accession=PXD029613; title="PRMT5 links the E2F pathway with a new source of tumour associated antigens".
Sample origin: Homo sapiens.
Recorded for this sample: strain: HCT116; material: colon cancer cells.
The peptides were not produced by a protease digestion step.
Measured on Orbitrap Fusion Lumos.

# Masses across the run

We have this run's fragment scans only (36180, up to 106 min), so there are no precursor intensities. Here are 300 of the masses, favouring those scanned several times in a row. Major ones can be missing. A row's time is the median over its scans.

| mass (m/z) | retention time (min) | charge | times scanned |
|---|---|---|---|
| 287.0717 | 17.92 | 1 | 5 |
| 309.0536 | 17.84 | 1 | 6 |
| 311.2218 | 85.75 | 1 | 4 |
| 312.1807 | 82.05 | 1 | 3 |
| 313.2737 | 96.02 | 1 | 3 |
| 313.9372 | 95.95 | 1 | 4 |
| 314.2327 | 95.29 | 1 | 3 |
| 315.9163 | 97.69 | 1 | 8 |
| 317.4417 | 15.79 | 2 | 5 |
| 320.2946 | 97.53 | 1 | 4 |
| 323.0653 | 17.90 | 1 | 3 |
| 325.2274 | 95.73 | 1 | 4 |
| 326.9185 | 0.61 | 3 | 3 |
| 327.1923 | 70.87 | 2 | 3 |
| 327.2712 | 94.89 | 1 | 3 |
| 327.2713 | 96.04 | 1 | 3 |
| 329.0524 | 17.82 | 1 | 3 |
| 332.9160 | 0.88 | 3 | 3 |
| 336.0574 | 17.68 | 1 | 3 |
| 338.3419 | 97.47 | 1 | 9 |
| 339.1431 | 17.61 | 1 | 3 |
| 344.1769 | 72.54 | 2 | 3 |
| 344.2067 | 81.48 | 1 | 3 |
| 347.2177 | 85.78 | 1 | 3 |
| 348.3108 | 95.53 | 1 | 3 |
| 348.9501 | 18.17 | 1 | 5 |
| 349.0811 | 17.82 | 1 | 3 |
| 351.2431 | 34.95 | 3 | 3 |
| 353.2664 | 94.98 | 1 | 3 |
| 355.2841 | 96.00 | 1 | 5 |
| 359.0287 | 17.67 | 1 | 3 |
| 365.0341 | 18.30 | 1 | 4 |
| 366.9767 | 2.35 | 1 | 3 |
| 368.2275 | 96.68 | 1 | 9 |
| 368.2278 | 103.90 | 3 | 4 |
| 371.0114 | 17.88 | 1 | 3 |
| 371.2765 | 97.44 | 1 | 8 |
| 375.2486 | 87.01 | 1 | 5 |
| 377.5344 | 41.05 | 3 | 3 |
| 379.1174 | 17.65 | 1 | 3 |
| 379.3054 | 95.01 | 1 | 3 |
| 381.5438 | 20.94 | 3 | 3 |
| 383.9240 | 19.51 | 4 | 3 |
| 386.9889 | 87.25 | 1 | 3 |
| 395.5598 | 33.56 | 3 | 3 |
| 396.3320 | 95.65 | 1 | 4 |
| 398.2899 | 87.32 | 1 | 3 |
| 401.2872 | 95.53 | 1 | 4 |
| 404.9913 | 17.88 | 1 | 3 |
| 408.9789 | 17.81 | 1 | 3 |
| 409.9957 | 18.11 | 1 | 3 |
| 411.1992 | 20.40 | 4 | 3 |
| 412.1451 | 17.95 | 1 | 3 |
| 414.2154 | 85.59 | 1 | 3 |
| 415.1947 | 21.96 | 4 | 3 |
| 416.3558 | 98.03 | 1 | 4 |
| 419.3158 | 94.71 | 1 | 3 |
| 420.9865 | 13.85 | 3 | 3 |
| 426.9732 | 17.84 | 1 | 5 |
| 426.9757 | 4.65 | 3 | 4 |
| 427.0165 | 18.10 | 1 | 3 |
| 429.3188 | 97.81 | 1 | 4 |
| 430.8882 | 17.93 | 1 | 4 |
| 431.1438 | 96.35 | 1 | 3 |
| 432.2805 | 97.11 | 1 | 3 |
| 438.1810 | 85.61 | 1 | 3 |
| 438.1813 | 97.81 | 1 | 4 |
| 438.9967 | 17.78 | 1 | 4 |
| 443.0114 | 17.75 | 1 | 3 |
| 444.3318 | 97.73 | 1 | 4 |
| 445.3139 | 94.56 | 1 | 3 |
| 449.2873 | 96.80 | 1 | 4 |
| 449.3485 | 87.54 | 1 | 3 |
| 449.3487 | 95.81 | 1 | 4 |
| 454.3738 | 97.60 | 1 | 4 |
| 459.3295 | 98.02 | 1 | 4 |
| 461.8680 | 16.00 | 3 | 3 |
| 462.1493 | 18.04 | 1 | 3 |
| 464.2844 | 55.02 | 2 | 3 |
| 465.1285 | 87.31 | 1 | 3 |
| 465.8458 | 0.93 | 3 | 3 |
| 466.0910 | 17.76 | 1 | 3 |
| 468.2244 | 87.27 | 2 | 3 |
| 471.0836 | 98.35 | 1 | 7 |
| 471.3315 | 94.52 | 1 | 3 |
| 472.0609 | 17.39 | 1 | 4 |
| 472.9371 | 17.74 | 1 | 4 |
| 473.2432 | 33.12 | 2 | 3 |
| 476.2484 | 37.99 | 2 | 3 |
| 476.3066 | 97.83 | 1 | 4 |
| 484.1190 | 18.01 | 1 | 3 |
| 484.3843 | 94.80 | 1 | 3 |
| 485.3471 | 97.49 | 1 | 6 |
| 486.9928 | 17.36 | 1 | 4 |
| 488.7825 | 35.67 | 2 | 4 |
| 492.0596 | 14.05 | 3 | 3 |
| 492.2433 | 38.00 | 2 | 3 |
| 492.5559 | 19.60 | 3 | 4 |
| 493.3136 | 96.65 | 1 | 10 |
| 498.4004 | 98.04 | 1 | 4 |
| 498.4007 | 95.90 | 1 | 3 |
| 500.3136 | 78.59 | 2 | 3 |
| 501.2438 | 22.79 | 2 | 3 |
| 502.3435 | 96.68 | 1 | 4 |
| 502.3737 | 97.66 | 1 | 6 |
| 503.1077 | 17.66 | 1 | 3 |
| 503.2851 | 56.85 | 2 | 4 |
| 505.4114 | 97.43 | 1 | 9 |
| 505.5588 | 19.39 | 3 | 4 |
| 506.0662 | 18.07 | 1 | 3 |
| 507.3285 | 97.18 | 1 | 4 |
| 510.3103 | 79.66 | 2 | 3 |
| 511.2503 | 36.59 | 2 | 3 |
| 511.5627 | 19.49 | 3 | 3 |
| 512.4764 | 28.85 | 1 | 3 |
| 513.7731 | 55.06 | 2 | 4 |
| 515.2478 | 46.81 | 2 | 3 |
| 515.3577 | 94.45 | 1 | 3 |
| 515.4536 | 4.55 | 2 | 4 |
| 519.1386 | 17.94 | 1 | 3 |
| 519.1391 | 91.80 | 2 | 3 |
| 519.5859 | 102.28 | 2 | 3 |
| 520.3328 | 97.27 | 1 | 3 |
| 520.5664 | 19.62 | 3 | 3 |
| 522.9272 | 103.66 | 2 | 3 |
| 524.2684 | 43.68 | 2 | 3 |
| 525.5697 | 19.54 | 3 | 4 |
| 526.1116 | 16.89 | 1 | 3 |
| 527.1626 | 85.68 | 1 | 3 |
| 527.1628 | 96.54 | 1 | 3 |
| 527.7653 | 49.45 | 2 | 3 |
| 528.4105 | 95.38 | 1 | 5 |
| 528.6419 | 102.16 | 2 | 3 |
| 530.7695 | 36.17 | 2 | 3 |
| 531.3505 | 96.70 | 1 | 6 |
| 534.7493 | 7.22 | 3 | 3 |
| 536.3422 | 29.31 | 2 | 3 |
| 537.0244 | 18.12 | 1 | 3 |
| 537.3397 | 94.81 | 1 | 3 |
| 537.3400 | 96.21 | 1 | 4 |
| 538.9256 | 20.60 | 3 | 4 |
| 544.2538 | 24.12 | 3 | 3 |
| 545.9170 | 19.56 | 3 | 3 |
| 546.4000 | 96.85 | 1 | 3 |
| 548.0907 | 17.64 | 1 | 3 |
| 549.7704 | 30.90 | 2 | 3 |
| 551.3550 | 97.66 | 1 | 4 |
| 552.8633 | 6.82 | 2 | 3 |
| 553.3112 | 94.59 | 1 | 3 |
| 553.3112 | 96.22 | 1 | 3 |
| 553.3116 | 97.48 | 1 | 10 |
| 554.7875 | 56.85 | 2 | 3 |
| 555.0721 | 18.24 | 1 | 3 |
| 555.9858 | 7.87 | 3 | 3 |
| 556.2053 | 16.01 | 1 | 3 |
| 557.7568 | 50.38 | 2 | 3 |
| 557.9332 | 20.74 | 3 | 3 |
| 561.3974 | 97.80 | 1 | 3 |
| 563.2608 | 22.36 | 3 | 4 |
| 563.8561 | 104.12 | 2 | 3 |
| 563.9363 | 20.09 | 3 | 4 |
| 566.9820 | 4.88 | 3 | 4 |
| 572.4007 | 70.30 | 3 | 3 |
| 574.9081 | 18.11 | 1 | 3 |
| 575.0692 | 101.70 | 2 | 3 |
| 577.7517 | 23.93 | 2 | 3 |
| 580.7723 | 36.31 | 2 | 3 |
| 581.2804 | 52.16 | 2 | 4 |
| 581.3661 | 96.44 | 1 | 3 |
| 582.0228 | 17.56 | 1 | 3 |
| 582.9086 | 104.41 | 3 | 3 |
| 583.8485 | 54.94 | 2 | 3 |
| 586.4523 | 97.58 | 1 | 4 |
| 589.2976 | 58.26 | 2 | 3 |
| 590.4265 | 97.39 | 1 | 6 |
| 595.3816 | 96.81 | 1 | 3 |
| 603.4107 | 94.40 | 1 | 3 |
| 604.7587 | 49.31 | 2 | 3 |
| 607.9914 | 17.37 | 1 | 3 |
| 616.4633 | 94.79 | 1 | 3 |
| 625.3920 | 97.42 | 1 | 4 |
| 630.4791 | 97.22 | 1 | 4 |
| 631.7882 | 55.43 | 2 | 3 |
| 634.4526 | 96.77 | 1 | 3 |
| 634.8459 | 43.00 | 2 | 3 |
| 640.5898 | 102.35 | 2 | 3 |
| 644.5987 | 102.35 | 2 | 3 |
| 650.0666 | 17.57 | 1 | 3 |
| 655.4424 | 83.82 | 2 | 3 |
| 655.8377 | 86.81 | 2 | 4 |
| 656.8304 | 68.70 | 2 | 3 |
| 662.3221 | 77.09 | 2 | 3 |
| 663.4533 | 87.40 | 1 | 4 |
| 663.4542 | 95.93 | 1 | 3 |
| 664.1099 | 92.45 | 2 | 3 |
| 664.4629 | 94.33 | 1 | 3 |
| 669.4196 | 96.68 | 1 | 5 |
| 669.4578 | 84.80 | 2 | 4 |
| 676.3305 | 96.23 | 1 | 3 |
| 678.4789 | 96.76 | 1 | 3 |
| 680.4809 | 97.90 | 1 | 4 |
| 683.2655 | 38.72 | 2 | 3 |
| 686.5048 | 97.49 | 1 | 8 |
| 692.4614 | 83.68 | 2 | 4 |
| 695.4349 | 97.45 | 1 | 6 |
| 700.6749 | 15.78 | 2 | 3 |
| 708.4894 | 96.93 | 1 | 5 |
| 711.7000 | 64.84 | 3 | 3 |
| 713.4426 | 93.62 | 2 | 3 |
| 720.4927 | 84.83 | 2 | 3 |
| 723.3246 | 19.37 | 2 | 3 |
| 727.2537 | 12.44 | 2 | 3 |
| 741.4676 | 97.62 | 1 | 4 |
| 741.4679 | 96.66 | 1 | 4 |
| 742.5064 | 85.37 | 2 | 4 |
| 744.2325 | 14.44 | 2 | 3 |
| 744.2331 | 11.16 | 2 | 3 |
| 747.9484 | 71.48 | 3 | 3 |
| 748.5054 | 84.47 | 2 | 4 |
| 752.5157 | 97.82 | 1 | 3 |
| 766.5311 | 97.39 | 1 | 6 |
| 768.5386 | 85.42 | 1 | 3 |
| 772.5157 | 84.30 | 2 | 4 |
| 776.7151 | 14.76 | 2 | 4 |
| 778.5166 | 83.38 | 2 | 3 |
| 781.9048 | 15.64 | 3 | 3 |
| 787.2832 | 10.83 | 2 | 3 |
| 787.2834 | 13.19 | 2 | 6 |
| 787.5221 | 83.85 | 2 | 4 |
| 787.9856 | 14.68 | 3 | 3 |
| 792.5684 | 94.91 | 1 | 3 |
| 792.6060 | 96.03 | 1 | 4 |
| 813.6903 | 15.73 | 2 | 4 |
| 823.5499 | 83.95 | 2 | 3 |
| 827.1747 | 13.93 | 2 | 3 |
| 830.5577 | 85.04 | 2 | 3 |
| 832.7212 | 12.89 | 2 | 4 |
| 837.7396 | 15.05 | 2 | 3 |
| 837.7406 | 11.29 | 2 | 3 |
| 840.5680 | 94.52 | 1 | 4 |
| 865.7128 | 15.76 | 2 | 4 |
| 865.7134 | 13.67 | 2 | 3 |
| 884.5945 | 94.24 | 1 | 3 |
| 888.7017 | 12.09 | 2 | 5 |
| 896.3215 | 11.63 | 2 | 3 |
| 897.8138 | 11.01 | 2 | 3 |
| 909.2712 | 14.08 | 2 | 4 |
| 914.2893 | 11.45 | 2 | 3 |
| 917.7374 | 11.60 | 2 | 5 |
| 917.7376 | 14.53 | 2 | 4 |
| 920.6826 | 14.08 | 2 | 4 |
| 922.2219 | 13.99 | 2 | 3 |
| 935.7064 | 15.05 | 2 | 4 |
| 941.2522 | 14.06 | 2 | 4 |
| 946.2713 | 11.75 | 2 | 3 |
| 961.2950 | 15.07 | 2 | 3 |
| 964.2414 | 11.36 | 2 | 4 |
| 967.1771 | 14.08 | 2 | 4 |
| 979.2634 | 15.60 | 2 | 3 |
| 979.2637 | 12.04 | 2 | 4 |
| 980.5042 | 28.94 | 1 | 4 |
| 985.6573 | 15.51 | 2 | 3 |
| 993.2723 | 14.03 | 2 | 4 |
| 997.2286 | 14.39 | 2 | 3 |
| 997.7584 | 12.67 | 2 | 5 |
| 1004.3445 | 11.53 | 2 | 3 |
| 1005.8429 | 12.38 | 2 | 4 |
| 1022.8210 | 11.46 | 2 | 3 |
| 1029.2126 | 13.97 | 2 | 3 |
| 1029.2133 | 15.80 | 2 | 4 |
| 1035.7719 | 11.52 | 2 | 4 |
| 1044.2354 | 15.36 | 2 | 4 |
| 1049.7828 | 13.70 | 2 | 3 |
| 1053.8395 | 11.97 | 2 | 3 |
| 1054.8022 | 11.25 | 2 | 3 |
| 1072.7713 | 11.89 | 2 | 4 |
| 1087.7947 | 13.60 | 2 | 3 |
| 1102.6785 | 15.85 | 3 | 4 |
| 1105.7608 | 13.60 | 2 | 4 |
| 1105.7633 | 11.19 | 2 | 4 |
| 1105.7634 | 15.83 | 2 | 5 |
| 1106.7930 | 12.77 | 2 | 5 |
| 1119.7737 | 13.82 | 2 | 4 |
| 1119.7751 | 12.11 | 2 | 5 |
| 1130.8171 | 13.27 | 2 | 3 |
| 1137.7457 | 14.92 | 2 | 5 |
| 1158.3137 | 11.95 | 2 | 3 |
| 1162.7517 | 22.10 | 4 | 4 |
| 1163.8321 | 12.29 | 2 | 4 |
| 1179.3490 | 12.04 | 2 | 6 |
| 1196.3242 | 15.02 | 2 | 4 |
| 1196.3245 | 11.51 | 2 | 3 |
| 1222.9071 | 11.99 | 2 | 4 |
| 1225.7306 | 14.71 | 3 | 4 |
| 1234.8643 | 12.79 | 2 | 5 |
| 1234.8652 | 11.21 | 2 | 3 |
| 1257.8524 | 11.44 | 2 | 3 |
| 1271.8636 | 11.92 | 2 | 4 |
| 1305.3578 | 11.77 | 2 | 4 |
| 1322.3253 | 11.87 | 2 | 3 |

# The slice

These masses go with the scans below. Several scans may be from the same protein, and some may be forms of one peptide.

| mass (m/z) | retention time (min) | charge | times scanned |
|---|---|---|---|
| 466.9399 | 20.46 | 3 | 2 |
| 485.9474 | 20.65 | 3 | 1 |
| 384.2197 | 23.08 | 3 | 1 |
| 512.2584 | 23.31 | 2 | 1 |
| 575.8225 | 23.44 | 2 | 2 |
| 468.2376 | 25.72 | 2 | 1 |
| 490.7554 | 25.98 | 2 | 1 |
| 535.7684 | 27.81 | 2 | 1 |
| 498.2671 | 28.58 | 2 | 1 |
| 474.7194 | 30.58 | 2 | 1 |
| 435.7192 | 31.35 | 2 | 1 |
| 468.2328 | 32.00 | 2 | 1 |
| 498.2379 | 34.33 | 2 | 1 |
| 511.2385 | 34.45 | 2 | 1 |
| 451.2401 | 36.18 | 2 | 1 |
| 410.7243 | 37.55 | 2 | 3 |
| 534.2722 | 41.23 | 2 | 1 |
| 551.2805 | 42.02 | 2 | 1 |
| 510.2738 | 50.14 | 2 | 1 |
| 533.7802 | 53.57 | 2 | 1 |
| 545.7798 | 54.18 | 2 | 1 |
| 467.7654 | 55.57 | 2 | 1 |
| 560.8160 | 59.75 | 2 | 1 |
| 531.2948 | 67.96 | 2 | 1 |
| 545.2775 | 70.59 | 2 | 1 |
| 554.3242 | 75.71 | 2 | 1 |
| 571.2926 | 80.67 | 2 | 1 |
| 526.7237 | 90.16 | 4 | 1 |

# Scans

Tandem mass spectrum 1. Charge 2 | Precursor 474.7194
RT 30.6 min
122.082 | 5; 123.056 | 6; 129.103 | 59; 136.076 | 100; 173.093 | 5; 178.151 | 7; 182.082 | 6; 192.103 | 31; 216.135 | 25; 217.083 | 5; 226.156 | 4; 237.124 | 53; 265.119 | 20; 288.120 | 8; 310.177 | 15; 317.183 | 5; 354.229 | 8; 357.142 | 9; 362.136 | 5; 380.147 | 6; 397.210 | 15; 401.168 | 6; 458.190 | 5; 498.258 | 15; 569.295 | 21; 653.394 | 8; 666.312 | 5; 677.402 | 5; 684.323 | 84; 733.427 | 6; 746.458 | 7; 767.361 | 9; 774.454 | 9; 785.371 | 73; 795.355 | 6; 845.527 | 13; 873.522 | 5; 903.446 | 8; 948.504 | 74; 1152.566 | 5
Peptide call: YTDATSKY (secure, 99%)
Protein: DnaJ homolog subfamily C member 3 (DNAJC3, Q13217)
Peak assignments: {"y1 +Y": 182.082, "y2 +K": 310.177, "y3 +S": 397.210, "y4 +T": 498.258, "y5 +A": 569.295, "y6 +D": 684.323, "y7 +T": 785.371, "b2 +YT": 265.119, "b3 +D": 380.147, "b7": 767.361, "y6-H2O": 666.312, "b3-H2O": 362.136, "a2": 237.124, "int. AT": 173.093, "int. SK": 216.135, "int. TD": 217.083, "int. TDA": 288.120, "int. TSK": 317.183, "immonium Y": 136.076}

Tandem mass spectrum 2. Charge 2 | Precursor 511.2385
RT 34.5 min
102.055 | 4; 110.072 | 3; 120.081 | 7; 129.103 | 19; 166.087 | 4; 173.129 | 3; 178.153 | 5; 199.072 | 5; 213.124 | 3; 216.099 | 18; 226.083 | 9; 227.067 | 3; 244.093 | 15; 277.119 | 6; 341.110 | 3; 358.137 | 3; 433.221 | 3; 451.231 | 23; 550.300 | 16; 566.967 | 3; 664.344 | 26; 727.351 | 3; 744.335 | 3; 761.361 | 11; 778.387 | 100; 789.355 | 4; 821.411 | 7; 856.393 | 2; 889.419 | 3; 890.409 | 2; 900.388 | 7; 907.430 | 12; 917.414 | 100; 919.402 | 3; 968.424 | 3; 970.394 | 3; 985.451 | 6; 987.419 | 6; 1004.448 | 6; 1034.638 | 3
Peptide call: NENNVREF (secure, 99%)
Protein: MAP3K12-binding inhibitory protein 1 (MBIP, Q9NS73)
Peak assignments: {"y1 +F": 166.087, "y3 +RE": 451.231, "y4 +V": 550.300, "y5 +N": 664.344, "y6 +N": 778.387, "y7 +E": 907.430, "b2 +NE": 244.093, "b3 +N": 358.137, "b6 +NVR": 727.351, "b7 +E": 856.393, "y2-H2O": 277.119, "y3-H2O": 433.221, "y6-NH3": 761.361, "y7-H2O": 889.419, "y7-NH3": 890.409, "b2-H2O": 226.083, "b2-NH3": 227.067, "b3-NH3": 341.110, "a2": 216.099, "immonium E": 102.055, "immonium F": 120.081}

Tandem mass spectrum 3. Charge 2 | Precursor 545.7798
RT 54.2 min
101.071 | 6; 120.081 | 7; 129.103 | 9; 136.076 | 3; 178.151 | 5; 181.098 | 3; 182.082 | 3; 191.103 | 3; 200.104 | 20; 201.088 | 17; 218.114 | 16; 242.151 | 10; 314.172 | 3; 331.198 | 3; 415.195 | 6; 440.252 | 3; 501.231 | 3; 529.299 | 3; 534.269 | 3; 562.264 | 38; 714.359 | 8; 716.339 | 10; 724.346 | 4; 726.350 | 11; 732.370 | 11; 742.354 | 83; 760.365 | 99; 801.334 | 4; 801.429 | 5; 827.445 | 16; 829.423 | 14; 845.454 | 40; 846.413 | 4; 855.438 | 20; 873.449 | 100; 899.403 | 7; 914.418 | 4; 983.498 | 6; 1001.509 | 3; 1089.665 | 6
Peptide call: REEFPTLQA (secure, 99%)
Protein: Protein PRRC2A (PRRC2A, P48634)
Peak assignments: {"y2 +QA": 218.114, "y3 +L": 331.198, "y5 +PT": 529.299, "b3 +REE": 415.195, "b4 +F": 562.264, "b6 +PT": 760.365, "b7 +L": 873.449, "b8 +Q": 1001.509, "y2-H2O": 200.104, "y2-NH3": 201.088, "y3-NH3": 314.172, "b6-H2O": 742.354, "b7-H2O": 855.438, "b8-H2O": 983.498, "a4": 534.269, "a6": 732.370, "a7": 845.454, "int. LQ": 242.151, "int. PTLQ": 440.252, "immonium Q": 101.071, "immonium F": 120.081}

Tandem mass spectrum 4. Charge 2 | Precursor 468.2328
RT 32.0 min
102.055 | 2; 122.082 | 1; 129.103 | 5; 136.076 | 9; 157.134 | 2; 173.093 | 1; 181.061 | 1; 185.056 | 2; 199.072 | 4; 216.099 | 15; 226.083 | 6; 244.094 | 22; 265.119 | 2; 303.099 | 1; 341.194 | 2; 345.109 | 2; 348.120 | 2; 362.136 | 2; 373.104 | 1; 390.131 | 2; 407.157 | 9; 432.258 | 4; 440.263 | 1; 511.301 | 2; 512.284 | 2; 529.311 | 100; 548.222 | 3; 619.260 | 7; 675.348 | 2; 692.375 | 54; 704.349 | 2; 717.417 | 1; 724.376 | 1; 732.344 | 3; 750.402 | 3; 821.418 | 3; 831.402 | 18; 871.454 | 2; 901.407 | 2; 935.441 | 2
Peptide call: NEYPSRVA (secure, 99%)
Protein: Synaptobrevin homolog YKT6 (YKT6, O15498)
Peak assignments: {"y4": 432.258, "y5 +P": 529.311, "y6 +Y": 692.375, "y7 +E": 821.418, "b2 +NE": 244.094, "b3 +Y": 407.157, "y5-H2O": 511.301, "y5-NH3": 512.284, "y6-NH3": 675.348, "b2-H2O": 226.083, "b3-NH3": 390.131, "a2": 216.099, "int. PSR": 341.194, "int. PSRV": 440.263, "immonium E": 102.055, "immonium Y": 136.076}

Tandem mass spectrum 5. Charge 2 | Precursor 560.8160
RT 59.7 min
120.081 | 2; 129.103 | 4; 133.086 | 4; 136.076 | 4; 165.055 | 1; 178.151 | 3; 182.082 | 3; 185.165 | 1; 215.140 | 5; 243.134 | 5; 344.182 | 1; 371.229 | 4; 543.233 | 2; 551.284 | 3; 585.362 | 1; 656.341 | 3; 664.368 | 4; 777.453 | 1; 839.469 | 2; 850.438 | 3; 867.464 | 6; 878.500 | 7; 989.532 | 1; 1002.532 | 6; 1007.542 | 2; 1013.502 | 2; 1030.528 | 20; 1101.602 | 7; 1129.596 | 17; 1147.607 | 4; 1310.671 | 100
Peptide call: IETIIKEQF (probable, 90%)
Protein: YEATS domain-containing protein 2 (YEATS2, Q9ULM3)
Peak assignments: {"y4": 551.284, "y5 +I": 664.368, "y6 +I": 777.453, "y7 +T": 878.500, "y8 +E": 1007.542, "b2 +IE": 243.134, "b3 +T": 344.182, "y8-H2O": 989.532, "a2": 215.140, "immonium F": 120.081}

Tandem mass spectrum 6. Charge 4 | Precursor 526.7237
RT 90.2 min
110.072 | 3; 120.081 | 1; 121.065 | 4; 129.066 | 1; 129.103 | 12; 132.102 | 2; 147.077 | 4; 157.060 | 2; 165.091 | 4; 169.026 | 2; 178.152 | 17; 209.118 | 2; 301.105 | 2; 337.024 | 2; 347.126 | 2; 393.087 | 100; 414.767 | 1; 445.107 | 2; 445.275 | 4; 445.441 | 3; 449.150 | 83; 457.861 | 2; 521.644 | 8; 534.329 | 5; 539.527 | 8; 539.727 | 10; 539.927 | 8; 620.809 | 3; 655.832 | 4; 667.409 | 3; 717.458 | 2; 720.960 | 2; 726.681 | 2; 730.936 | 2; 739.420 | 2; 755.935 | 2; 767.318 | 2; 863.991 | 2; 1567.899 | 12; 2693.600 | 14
Peptide call: unidentified

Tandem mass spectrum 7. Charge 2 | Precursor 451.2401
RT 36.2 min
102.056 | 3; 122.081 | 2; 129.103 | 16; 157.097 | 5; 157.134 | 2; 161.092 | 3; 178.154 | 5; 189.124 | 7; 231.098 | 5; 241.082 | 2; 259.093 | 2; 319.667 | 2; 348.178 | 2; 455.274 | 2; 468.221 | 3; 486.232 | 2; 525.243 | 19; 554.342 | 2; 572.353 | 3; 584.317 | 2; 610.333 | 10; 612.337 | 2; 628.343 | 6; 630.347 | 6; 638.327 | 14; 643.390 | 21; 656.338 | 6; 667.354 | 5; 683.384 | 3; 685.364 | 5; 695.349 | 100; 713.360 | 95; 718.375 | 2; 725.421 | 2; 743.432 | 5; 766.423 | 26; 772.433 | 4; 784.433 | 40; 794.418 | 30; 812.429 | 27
Peptide call: EEARGLGVA (secure, 99%)
Protein: Protein FAM110A (FAM110A, Q9BQ89)
Peak assignments: {"y2 +VA": 189.124, "y6": 572.353, "y7 +A": 643.390, "y8 +E": 772.433, "b2 +EE": 259.093, "b4 +AR": 486.232, "b6 +GL": 656.338, "b7 +G": 713.360, "b8 +V": 812.429, "b2-H2O": 241.082, "b4-H2O": 468.221, "b5-H2O": 525.243, "b6-H2O": 638.327, "b6-H2O++": 319.667, "b7-H2O": 695.349, "b7-H2O++": 348.178, "b8-H2O": 794.418, "a1": 102.056, "a2": 231.098, "a6": 628.343, "a7": 685.364, "a8": 784.433, "int. GV-CO": 129.103, "int. GV": 157.097}

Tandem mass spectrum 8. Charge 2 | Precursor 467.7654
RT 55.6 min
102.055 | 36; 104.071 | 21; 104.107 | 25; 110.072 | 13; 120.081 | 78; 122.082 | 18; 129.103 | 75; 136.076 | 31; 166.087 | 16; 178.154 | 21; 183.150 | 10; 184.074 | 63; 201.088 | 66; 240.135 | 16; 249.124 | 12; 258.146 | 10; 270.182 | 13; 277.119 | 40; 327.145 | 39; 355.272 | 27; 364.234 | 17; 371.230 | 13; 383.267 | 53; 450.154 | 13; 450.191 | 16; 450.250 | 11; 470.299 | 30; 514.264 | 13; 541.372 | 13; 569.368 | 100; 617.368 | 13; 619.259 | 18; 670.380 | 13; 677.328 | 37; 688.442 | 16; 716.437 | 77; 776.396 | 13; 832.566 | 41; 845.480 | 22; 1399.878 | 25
Peptide call: KEIVVFEA (secure, 99%)
Protein: BTB/POZ domain-containing protein 3 (BTBD3, Q9Y2F9)
Peak assignments: {"b2 +KE": 258.146, "b3 +I": 371.230, "b4 +V": 470.299, "b5 +V": 569.368, "b6 +F": 716.437, "b7 +E": 845.480, "y2-H2O": 201.088, "b2-H2O": 240.135, "a5": 541.372, "a6": 688.442, "immonium E": 102.055, "immonium F": 120.081}

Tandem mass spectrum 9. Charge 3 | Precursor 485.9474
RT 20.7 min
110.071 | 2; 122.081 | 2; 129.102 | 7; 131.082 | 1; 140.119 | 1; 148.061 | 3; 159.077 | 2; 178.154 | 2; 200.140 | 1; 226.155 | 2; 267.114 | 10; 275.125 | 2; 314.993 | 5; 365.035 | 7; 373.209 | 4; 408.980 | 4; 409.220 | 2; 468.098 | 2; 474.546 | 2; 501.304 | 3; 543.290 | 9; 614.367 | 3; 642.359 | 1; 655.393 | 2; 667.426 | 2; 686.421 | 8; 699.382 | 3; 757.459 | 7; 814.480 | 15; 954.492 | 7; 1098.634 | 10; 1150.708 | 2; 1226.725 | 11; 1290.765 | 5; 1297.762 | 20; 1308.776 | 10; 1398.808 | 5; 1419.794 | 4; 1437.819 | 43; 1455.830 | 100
Peptide call: GTAKANVGAGKKPKE (secure, 99%)
Protein: Small ribosomal subunit protein eS24 (RPS24, P62847)
Peak assignments: {"y1 +E": 148.061, "y3 +PK": 373.209, "y4 +K": 501.304, "y6 +GK": 686.421, "y7 +A": 757.459, "y8 +G": 814.480, "y11 +ANV": 1098.634, "y12 +K": 1226.725, "y13 +A": 1297.762, "y14 +T": 1398.808, "b2 +GT": 159.077, "b6": 543.290, "b7 +V": 642.359, "b8 +G": 699.382, "b14": 1308.776, "b14-H2O": 1290.765, "a2": 131.082, "a7": 614.367, "parent": 1455.830}

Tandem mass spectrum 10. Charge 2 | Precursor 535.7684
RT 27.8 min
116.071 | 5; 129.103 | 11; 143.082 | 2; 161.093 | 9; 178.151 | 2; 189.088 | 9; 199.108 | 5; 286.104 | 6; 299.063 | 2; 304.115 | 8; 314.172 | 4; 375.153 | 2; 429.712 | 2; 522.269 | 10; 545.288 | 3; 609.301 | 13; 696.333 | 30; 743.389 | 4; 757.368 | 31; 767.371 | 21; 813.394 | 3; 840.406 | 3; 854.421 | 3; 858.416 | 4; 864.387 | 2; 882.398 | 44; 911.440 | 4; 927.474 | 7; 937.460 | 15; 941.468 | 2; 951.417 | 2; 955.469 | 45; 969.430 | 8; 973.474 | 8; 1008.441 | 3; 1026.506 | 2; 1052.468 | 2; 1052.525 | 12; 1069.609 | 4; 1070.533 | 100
Peptide call: REMKPDPTP (probable, 95%)
Protein: Activating signal cointegrator 1 complex subunit 2 (ASCC2, Q9H1I8)
Peak assignments: {"y1 +P": 116.071, "y3 +PT": 314.172, "b4": 545.288, "b6 +PD": 757.368, "b7 +P": 854.421, "b8 +T": 955.469, "y2-H2O": 199.108, "y7-H2O": 767.371, "b8-H2O": 937.460, "a8": 927.474, "parent": 1070.533}
Likely co-fragmented peptide: TSDASSPRSY (2+, m/z 535.74): b2 189.088, b3 304.115, b4 375.153, y4 522.269, y5 609.301, y6 696.333, y8 882.398, y9 969.430

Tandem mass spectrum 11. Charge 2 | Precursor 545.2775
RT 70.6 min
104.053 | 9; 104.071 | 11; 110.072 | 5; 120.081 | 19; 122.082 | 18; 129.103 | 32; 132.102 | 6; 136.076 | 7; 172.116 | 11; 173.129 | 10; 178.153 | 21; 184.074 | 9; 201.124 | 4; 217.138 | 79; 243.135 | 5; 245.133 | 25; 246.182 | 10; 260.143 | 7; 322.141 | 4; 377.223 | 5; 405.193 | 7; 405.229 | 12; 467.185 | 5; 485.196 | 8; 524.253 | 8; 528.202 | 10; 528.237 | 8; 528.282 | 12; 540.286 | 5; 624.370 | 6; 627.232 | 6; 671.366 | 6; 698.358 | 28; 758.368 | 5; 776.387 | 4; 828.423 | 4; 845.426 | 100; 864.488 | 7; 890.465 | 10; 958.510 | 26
Peptide call: MLFGTYMKV (secure, 99%)
Protein: Mitotic checkpoint serine/threonine-protein kinase BUB1 (BUB1, O43683)
Peak assignments: {"y2 +KV": 246.182, "y3 +M": 377.223, "y4 +Y": 540.286, "y6 +GT": 698.358, "y7 +F": 845.426, "y8 +L": 958.510, "b2 +ML": 245.133, "a2": 217.138, "int. MK": 260.143, "int. GTY": 322.141, "int. TYMK": 524.253, "immonium M": 104.053, "immonium F": 120.081, "immonium Y": 136.076}

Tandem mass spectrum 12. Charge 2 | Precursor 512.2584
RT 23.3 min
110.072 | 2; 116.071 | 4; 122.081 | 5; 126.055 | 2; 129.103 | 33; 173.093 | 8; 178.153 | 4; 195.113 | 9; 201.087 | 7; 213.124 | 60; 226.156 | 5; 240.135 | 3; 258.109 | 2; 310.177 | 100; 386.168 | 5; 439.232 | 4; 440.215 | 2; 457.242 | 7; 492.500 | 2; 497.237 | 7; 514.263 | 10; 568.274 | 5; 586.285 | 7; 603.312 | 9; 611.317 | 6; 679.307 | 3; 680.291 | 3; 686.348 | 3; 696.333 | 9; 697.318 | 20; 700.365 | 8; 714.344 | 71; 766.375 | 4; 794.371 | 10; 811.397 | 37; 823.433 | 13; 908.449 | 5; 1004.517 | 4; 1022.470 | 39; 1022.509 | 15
Peptide call: AEKQEQPPP (secure, 99%)
Protein: Proline-rich protein 7 (PRR7, Q8TB68)
Peak assignments: {"y1 +P": 116.071, "y2 +P": 213.124, "y3 +P": 310.177, "y7": 823.433, "b2 +AE": 201.087, "b4 +KQ": 457.242, "b5 +E": 586.285, "b6 +Q": 714.344, "b7 +P": 811.397, "b8 +P": 908.449, "y2-H2O": 195.113, "b4-H2O": 439.232, "b4-NH3": 440.215, "b5-H2O": 568.274, "b6-H2O": 696.333, "b6-NH3": 697.318, "b7-NH3": 794.371, "a2": 173.093, "a6": 686.348, "int. QE": 258.109, "int. QEQ": 386.168, "int. KQEQ": 514.263}

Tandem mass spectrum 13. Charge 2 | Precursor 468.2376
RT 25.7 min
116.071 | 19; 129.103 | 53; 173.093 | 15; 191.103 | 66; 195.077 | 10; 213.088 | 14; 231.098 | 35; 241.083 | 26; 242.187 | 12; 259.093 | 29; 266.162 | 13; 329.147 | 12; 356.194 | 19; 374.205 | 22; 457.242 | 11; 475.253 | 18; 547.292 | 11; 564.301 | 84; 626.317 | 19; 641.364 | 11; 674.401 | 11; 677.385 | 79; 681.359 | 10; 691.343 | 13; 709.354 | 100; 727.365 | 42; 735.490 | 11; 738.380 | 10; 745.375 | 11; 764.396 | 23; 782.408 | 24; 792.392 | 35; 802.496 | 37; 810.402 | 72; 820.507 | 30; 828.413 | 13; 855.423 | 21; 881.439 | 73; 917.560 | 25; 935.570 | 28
Peptide call: EEIKSGTTA (probable, 90%)
Protein: Midasin (MDN1, Q9NU22)
Peak assignments: {"y2 +TA": 191.103, "y6": 564.301, "y7 +I": 677.385, "b2 +EE": 259.093, "b7": 745.375, "y2-H2O": 173.093, "b2-H2O": 241.083, "b6-H2O": 626.317, "b7-H2O": 727.365, "b8-H2O": 828.413, "a2": 231.098, "int. KSGT": 374.205}

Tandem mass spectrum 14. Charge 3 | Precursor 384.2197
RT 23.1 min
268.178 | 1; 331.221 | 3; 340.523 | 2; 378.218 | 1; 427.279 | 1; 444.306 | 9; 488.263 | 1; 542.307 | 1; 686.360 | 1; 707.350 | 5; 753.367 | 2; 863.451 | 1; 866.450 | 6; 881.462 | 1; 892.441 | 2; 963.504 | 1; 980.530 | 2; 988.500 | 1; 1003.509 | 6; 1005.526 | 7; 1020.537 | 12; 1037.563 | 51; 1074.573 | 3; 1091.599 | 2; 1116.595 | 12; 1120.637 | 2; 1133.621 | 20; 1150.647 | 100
Peptide call: KRYGSDRRL (probable, 90%)
Protein: RNA-binding protein 14 (RBM14, Q96PK6)
Peak assignments: {"y3 +RRL": 444.306, "y7": 866.450, "b6": 707.350, "b7 +R": 863.451, "y3-NH3": 427.279, "y4-NH3": 542.307, "y6-NH3": 686.360, "y8-NH3": 1005.526, "b2-NH3": 268.178, "b4-NH3": 488.263, "parent-H2O+++": 378.218, "parent": 1150.647}

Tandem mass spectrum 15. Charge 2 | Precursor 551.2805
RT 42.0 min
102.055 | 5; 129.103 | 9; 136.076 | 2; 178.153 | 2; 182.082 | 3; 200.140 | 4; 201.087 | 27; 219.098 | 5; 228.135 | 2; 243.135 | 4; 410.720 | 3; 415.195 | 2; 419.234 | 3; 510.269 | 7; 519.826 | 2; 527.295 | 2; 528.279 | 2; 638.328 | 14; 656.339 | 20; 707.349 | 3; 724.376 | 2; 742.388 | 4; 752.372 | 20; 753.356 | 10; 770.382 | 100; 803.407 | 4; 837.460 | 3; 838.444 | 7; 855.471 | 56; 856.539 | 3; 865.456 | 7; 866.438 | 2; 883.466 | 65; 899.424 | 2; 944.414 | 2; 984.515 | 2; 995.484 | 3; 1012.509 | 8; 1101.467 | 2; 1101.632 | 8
Peptide call: EERLQNIEA (secure, 99%)
Protein: MAP3K12-binding inhibitory protein 1 (MBIP, Q9NS73)
Peak assignments: {"y2 +EA": 219.098, "b3 +EER": 415.195, "b4 +L": 528.279, "b5 +Q": 656.339, "b6 +N": 770.382, "b7 +I": 883.466, "b8 +E": 1012.509, "y2-H2O": 201.087, "b4-H2O": 510.269, "b5-H2O": 638.328, "b6-H2O": 752.372, "b6-NH3": 753.356, "b7-H2O": 865.456, "b7-NH3": 866.438, "b8-NH3": 995.484, "a1": 102.055, "a6": 742.388, "a7": 855.471, "a8": 984.515, "int. NI-CO": 200.140, "int. NI": 228.135, "int. IE": 243.135, "int. ERLQ": 527.295}

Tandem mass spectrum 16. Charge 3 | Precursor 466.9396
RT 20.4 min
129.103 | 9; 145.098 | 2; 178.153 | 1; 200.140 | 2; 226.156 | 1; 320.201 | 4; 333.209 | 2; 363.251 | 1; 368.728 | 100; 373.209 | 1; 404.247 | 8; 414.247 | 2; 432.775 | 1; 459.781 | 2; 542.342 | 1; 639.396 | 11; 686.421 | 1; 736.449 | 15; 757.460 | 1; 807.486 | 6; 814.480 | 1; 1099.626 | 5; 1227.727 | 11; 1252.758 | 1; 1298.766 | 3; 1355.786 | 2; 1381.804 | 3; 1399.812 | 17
Relative to scan 9, this peptide measures about 57.02 Da lighter. The peaks in common include that scan's y3, y6, y7 and y8.
Peptide call: TAKANVGAGKKPKE (probable, 90%)
Protein: Small ribosomal subunit protein eS24 (RPS24, P62847)
Peak assignments: {"y3 +PKE": 373.209, "y6 +GKK": 686.421, "y7 +A": 757.460, "y8 +G": 814.480, "a2": 145.098}

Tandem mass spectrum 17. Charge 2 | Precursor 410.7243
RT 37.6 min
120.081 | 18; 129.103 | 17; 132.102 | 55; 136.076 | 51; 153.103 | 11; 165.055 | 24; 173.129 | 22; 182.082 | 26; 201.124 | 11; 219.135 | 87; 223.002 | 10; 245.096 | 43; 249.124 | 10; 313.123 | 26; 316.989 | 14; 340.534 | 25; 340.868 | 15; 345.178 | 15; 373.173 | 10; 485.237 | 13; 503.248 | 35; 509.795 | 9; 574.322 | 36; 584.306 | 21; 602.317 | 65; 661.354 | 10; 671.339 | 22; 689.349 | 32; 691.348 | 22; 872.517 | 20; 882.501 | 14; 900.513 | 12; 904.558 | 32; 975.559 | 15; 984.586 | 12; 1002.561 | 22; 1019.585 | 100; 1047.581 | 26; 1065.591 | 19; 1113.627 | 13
Peptide call: KTDTGVSL (probable, 95%)
Protein: Growth/differentiation factor 15 (GDF15, Q99988)
Peak assignments: {"y1 +L": 132.102, "y2 +S": 219.135, "b3 +KTD": 345.178, "b5 +TG": 503.248, "b6 +V": 602.317, "b7 +S": 689.349, "y2-H2O": 201.124, "b5-H2O": 485.237, "b6-H2O": 584.306, "b7-H2O": 671.339, "a6": 574.322, "a7": 661.354, "int. DTGV": 373.173}

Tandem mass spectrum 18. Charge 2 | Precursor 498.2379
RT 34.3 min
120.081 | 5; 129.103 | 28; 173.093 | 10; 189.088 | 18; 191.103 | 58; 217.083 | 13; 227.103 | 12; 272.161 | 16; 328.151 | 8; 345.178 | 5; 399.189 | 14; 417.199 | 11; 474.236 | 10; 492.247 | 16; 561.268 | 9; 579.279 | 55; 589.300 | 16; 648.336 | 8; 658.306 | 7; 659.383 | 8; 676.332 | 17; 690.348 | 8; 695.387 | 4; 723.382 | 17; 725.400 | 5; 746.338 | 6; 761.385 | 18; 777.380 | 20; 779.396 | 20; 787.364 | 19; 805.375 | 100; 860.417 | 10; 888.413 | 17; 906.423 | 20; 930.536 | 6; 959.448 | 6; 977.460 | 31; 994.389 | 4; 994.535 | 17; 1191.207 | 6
Peptide call: SEKFSPETA (secure, 99%)
Protein: Suppressor of tumorigenicity 7 protein-like (ST7L, Q8TDW4)
Peak assignments: {"y2 +TA": 191.103, "y4 +PE": 417.199, "y7 +KFS": 779.396, "b2 +SE": 217.083, "b3 +K": 345.178, "b4 +F": 492.247, "b5 +S": 579.279, "b6 +P": 676.332, "b7 +E": 805.375, "b8 +T": 906.423, "y2-H2O": 173.093, "y4-H2O": 399.189, "y7-H2O": 761.385, "b3-NH3": 328.151, "b4-H2O": 474.236, "b5-H2O": 561.268, "b7-H2O": 787.364, "b8-H2O": 888.413, "a2": 189.088, "a6": 648.336, "a7": 777.380, "int. PE": 227.103, "immonium F": 120.081}

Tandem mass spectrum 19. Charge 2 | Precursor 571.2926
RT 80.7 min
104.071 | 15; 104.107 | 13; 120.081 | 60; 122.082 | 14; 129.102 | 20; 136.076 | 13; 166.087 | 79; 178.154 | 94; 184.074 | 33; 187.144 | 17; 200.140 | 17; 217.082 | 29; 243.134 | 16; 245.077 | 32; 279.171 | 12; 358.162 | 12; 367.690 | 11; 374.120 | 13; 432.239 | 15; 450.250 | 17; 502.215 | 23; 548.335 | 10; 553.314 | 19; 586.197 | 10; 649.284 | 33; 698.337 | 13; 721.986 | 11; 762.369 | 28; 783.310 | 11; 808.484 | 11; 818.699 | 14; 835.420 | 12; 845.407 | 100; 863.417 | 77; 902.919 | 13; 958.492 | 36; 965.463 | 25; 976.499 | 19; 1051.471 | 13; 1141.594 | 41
Peptide call: DEEKFITIF (secure, 99%)
Protein: Annexin A5 (ANXA5, P08758)
Peak assignments: {"y1 +F": 166.087, "y2 +I": 279.171, "b2 +DE": 245.077, "b3 +E": 374.120, "b4 +K": 502.215, "b5 +F": 649.284, "b6 +I": 762.369, "b7 +T": 863.417, "b8 +I": 976.499, "b7-H2O": 845.407, "b8-H2O": 958.492, "a2": 217.082, "a7": 835.420, "immonium F": 120.081}

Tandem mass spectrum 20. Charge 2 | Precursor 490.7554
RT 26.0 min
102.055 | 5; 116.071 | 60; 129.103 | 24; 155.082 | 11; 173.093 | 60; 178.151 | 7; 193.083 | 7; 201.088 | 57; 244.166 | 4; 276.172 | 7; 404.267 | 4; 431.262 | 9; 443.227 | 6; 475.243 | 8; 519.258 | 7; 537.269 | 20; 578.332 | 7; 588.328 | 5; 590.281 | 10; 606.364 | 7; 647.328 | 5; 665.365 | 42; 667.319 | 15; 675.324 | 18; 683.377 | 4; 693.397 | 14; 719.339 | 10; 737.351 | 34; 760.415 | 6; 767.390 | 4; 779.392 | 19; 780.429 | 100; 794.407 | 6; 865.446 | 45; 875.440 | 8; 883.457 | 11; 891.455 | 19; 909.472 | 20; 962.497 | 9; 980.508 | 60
Peptide call: AESSSKFKP (secure, 99%)
Protein: Zinc finger protein 638 (ZNF638, Q14966)
Peak assignments: {"y1 +P": 116.071, "y2 +K": 244.166, "y5 +SKF": 606.364, "y6 +S": 693.397, "y7 +S": 780.429, "y8 +E": 909.472, "b2 +AE": 201.088, "b6": 590.281, "b7 +F": 737.351, "b8 +K": 865.446, "y8-H2O": 891.455, "b7-H2O": 719.339, "a2": 173.093, "parent": 980.508, "int. KF": 276.172, "int. KFK": 404.267, "immonium E": 102.055}
Likely co-fragmented peptide: AEISHHISS (2+, m/z 490.74): y2 193.083, y4 443.227, y6 667.319, b6 675.324, b8 875.440

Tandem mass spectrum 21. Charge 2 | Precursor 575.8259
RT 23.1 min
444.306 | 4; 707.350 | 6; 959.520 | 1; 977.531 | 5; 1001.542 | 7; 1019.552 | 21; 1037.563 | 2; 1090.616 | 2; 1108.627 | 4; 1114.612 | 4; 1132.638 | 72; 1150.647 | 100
Peptide call: KRYGSDRRL (probable, 90%)
Protein: RNA-binding protein 14 (RBM14, Q96PK6)
Peak assignments: {"y3 +RRL": 444.306, "b6": 707.350, "b8 +RR": 1019.552, "b8-H2O": 1001.542, "parent": 1150.647}

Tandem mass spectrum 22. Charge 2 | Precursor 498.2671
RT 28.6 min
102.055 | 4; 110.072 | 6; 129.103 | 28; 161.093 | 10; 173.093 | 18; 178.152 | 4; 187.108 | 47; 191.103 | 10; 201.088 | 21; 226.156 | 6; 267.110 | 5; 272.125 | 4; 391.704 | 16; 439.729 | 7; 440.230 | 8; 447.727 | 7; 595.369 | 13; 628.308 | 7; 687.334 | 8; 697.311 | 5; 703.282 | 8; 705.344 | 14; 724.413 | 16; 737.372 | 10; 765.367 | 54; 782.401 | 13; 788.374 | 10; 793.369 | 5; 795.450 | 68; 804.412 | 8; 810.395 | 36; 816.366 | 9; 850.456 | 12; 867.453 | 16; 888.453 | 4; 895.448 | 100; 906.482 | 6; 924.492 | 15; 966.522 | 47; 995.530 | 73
Peptide call: AEAEARHLV (secure, 99%)
Protein: Calumenin (CALU, O43852)
Peak assignments: {"y5": 595.369, "y6 +E": 724.413, "y7 +A": 795.450, "y8 +E": 924.492, "b2 +AE": 201.088, "b3 +A": 272.125, "b6 +EAR": 628.308, "b7 +H": 765.367, "b8++ +L": 439.729, "y8-H2O": 906.482, "a2": 173.093, "a7": 737.372, "parent": 995.530, "immonium E": 102.055, "immonium H": 110.072}

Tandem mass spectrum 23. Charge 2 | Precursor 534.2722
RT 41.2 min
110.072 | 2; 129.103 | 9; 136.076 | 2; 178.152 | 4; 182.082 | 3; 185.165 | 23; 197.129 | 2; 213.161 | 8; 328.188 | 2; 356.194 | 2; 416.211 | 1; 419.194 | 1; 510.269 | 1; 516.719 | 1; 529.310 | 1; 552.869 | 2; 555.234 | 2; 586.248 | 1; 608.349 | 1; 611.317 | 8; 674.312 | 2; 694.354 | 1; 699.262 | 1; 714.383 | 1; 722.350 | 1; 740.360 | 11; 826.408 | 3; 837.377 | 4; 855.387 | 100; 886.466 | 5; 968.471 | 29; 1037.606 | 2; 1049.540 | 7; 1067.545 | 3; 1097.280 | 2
Peptide call: VLDETRTAY (secure, 99%)
Protein: Activating signal cointegrator 1 complex subunit 2 (ASCC2, Q9H1I8)
Peak assignments: {"y1 +Y": 182.082, "y4 +RTA": 510.269, "y5 +T": 611.317, "y6 +E": 740.360, "y7 +D": 855.387, "y8 +L": 968.471, "b2 +VL": 213.161, "b3 +D": 328.188, "b6 +ETR": 714.383, "b8 +TA": 886.466, "y6-H2O": 722.350, "y7-H2O": 837.377, "y7-H2O++": 419.194, "a2": 185.165, "parent": 1067.545, "immonium Y": 136.076}

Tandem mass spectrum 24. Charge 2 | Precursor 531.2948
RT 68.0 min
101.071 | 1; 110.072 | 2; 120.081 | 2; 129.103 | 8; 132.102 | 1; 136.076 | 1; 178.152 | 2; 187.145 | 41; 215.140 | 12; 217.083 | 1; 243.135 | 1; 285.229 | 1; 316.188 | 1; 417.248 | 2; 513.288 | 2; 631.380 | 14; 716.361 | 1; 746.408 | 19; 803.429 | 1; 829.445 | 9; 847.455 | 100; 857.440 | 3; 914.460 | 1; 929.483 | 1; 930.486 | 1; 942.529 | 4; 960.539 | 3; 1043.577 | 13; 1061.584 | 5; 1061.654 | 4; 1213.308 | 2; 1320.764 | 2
Peptide call: TLTDTLREL (secure, 99%)
Protein: Probable ATP-dependent RNA helicase DDX49 (DDX49, Q9Y6V7)
Peak assignments: {"y1 +L": 132.102, "y3 +RE": 417.248, "y5 +TL": 631.380, "y6 +D": 746.408, "y7 +T": 847.455, "y8 +L": 960.539, "b2 +TL": 215.140, "b3 +T": 316.188, "b8": 930.486, "y2-H2O": 243.135, "y7-H2O": 829.445, "y8-H2O": 942.529, "a2": 187.145, "parent": 1061.584, "int. TD": 217.083}

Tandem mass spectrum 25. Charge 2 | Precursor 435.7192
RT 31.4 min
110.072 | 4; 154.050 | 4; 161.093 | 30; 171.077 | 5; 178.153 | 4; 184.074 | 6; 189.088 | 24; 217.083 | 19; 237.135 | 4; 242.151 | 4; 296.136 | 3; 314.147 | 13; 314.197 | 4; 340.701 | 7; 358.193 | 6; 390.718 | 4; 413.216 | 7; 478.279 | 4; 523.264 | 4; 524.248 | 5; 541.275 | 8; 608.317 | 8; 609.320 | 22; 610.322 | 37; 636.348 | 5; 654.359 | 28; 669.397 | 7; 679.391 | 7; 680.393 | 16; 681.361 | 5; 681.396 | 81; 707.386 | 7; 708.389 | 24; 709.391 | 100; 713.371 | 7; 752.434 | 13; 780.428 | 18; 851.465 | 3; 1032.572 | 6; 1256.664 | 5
Peptide call: SELQVHSA (secure, 99%)
Protein: Centrosomal protein of 85 kDa (CEP85, Q6P2H3)
Peak assignments: {"y3 +HSA": 314.147, "y4 +V": 413.216, "y5 +Q": 541.275, "y6 +L": 654.359, "b2 +SE": 217.083, "y3-H2O": 296.136, "y5-H2O": 523.264, "y5-NH3": 524.248, "y6-H2O": 636.348, "a2": 189.088, "int. LQVH": 478.279, "immonium H": 110.072}

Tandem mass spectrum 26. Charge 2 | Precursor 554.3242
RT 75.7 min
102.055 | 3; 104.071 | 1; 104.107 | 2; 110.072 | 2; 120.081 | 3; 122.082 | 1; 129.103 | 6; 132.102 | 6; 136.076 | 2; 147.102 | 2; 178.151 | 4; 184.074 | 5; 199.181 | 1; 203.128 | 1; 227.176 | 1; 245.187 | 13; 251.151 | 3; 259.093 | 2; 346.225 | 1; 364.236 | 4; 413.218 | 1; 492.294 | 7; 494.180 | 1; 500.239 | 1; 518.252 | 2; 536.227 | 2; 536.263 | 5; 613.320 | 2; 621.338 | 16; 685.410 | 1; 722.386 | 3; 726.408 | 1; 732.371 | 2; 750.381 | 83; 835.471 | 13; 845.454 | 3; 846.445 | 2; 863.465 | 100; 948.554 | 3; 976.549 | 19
Peptide call: SPDTVLHLIL (probable, 90%)
Peak assignments: {"y1 +L": 132.102, "y2 +I": 245.187, "b5": 500.239, "b6 +L": 613.320, "b7 +H": 750.381, "b8 +L": 863.465, "b9 +I": 976.549, "y2-H2O": 227.176, "b7-H2O": 732.371, "b8-H2O": 845.454, "a7": 722.386, "a8": 835.471, "a9": 948.554, "int. LH": 251.151, "int. LHL": 364.236, "immonium H": 110.072}

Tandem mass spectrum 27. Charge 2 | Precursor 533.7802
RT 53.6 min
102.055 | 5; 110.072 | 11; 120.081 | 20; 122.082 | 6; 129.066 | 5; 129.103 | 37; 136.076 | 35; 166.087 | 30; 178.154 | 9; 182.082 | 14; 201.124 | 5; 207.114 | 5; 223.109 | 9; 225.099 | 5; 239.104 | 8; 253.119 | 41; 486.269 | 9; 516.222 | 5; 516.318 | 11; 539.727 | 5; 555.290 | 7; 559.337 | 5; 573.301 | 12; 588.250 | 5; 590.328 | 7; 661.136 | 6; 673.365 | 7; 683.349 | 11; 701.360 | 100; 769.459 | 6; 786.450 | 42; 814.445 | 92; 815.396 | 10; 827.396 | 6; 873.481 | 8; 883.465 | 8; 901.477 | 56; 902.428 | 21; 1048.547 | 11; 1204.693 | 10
Peptide call: RLSESQLSF (secure, 99%)
Protein: RNA-binding protein 14 (RBM14, Q96PK6)
Peak assignments: {"y1 +F": 166.087, "y2 +S": 253.119, "b4": 486.269, "b5 +S": 573.301, "b6 +Q": 701.360, "b7 +L": 814.445, "b8 +S": 901.477, "b5-H2O": 555.290, "b6-H2O": 683.349, "b8-H2O": 883.465, "a6": 673.365, "a7": 786.450, "a8": 873.481, "int. LS": 201.124, "immonium E": 102.055, "immonium F": 120.081}

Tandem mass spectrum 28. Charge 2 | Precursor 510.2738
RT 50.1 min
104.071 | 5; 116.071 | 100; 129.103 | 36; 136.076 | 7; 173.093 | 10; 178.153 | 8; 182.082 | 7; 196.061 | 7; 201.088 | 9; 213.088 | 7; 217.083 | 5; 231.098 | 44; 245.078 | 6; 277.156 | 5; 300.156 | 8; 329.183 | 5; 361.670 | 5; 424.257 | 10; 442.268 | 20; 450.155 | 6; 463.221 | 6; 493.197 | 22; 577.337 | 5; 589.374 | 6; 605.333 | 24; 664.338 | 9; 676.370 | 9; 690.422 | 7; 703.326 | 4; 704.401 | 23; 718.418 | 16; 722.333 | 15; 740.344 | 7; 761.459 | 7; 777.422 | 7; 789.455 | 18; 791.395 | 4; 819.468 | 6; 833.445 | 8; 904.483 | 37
Peptide call: AEKLYLADP (secure, 99%)
Protein: Signal recognition particle 9 kDa protein (SRP9, P49458)
Peak assignments: {"y1 +P": 116.071, "y2 +D": 231.098, "y7": 819.468, "b2 +AE": 201.088, "b3 +K": 329.183, "b4 +L": 442.268, "b5 +Y": 605.333, "b6 +L": 718.418, "b7 +A": 789.455, "b8 +D": 904.483, "y2-H2O": 213.088, "b4-H2O": 424.257, "a2": 173.093, "a5": 577.337, "a6": 690.422, "a7": 761.459, "int. LY": 277.156, "int. LAD": 300.156, "int. YLAD": 463.221, "immonium Y": 136.076}

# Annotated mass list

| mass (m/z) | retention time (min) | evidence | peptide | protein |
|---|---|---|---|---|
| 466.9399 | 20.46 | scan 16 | TAKANVGAGKKPKE | RPS24 |
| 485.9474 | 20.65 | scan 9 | GTAKANVGAGKKPKE | RPS24 |
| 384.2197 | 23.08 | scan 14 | KRYGSDRRL | RBM14 |
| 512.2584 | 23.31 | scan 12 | AEKQEQPPP | PRR7 |
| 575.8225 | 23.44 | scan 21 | KRYGSDRRL | RBM14 |
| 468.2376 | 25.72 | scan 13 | EEIKSGTTA | MDN1 |
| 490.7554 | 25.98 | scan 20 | AESSSKFKP | ZNF638 |
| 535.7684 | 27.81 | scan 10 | REMKPDPTP | ASCC2 |
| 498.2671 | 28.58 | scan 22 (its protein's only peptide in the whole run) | AEAEARHLV | CALU (rests on one peptide) |
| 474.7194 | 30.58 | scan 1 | YTDATSKY | DNAJC3 |
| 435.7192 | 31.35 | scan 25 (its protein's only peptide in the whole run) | SELQVHSA | CEP85 (rests on one peptide) |
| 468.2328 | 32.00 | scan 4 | NEYPSRVA | YKT6 |
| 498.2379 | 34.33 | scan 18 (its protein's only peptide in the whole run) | SEKFSPETA | ST7L (rests on one peptide) |
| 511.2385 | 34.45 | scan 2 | NENNVREF | MBIP |
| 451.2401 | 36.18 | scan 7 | EEARGLGVA | FAM110A |
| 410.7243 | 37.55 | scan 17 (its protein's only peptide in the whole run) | KTDTGVSL | GDF15 (rests on one peptide) |
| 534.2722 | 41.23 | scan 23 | VLDETRTAY | ASCC2 |
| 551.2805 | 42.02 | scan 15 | EERLQNIEA | MBIP |
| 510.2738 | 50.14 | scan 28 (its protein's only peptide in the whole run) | AEKLYLADP | SRP9 (rests on one peptide) |
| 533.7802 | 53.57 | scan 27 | RLSESQLSF | RBM14 |
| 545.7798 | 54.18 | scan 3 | REEFPTLQA | PRRC2A |
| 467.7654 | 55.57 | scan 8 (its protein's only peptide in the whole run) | KEIVVFEA | BTBD3 (rests on one peptide) |
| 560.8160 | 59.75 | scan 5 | IETIIKEQF | YEATS2 |
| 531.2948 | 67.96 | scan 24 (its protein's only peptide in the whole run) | TLTDTLREL | DDX49 (rests on one peptide) |
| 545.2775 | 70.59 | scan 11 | MLFGTYMKV | BUB1 |
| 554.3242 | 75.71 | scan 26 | SPDTVLHLIL | - |
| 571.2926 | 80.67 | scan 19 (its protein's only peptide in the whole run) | DEEKFITIF | ANXA5 (rests on one peptide) |
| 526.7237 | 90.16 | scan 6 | no label | - |

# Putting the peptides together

- Scans 2 and 15: 2 peptides of MAP3K12-binding inhibitory protein 1 (MBIP, Q9NS73). These scans cover residues 175-182 and 249-257 of its 344 residues.
- Scans 9 and 16: 2 peptides of Small ribosomal subunit protein eS24 (RPS24, P62847). These scans cover residues 119-133 of its 133 residues.
- Scans 10 and 23: 2 peptides of Activating signal cointegrator 1 complex subunit 2 (ASCC2, Q9H1I8). These scans cover residues 386-394 and 523-531 of its 757 residues.
- Scans 14, 21 and 27: 2 peptides of RNA-binding protein 14 (RBM14, Q96PK6). These scans cover residues 600-608 and 616-624 of its 669 residues.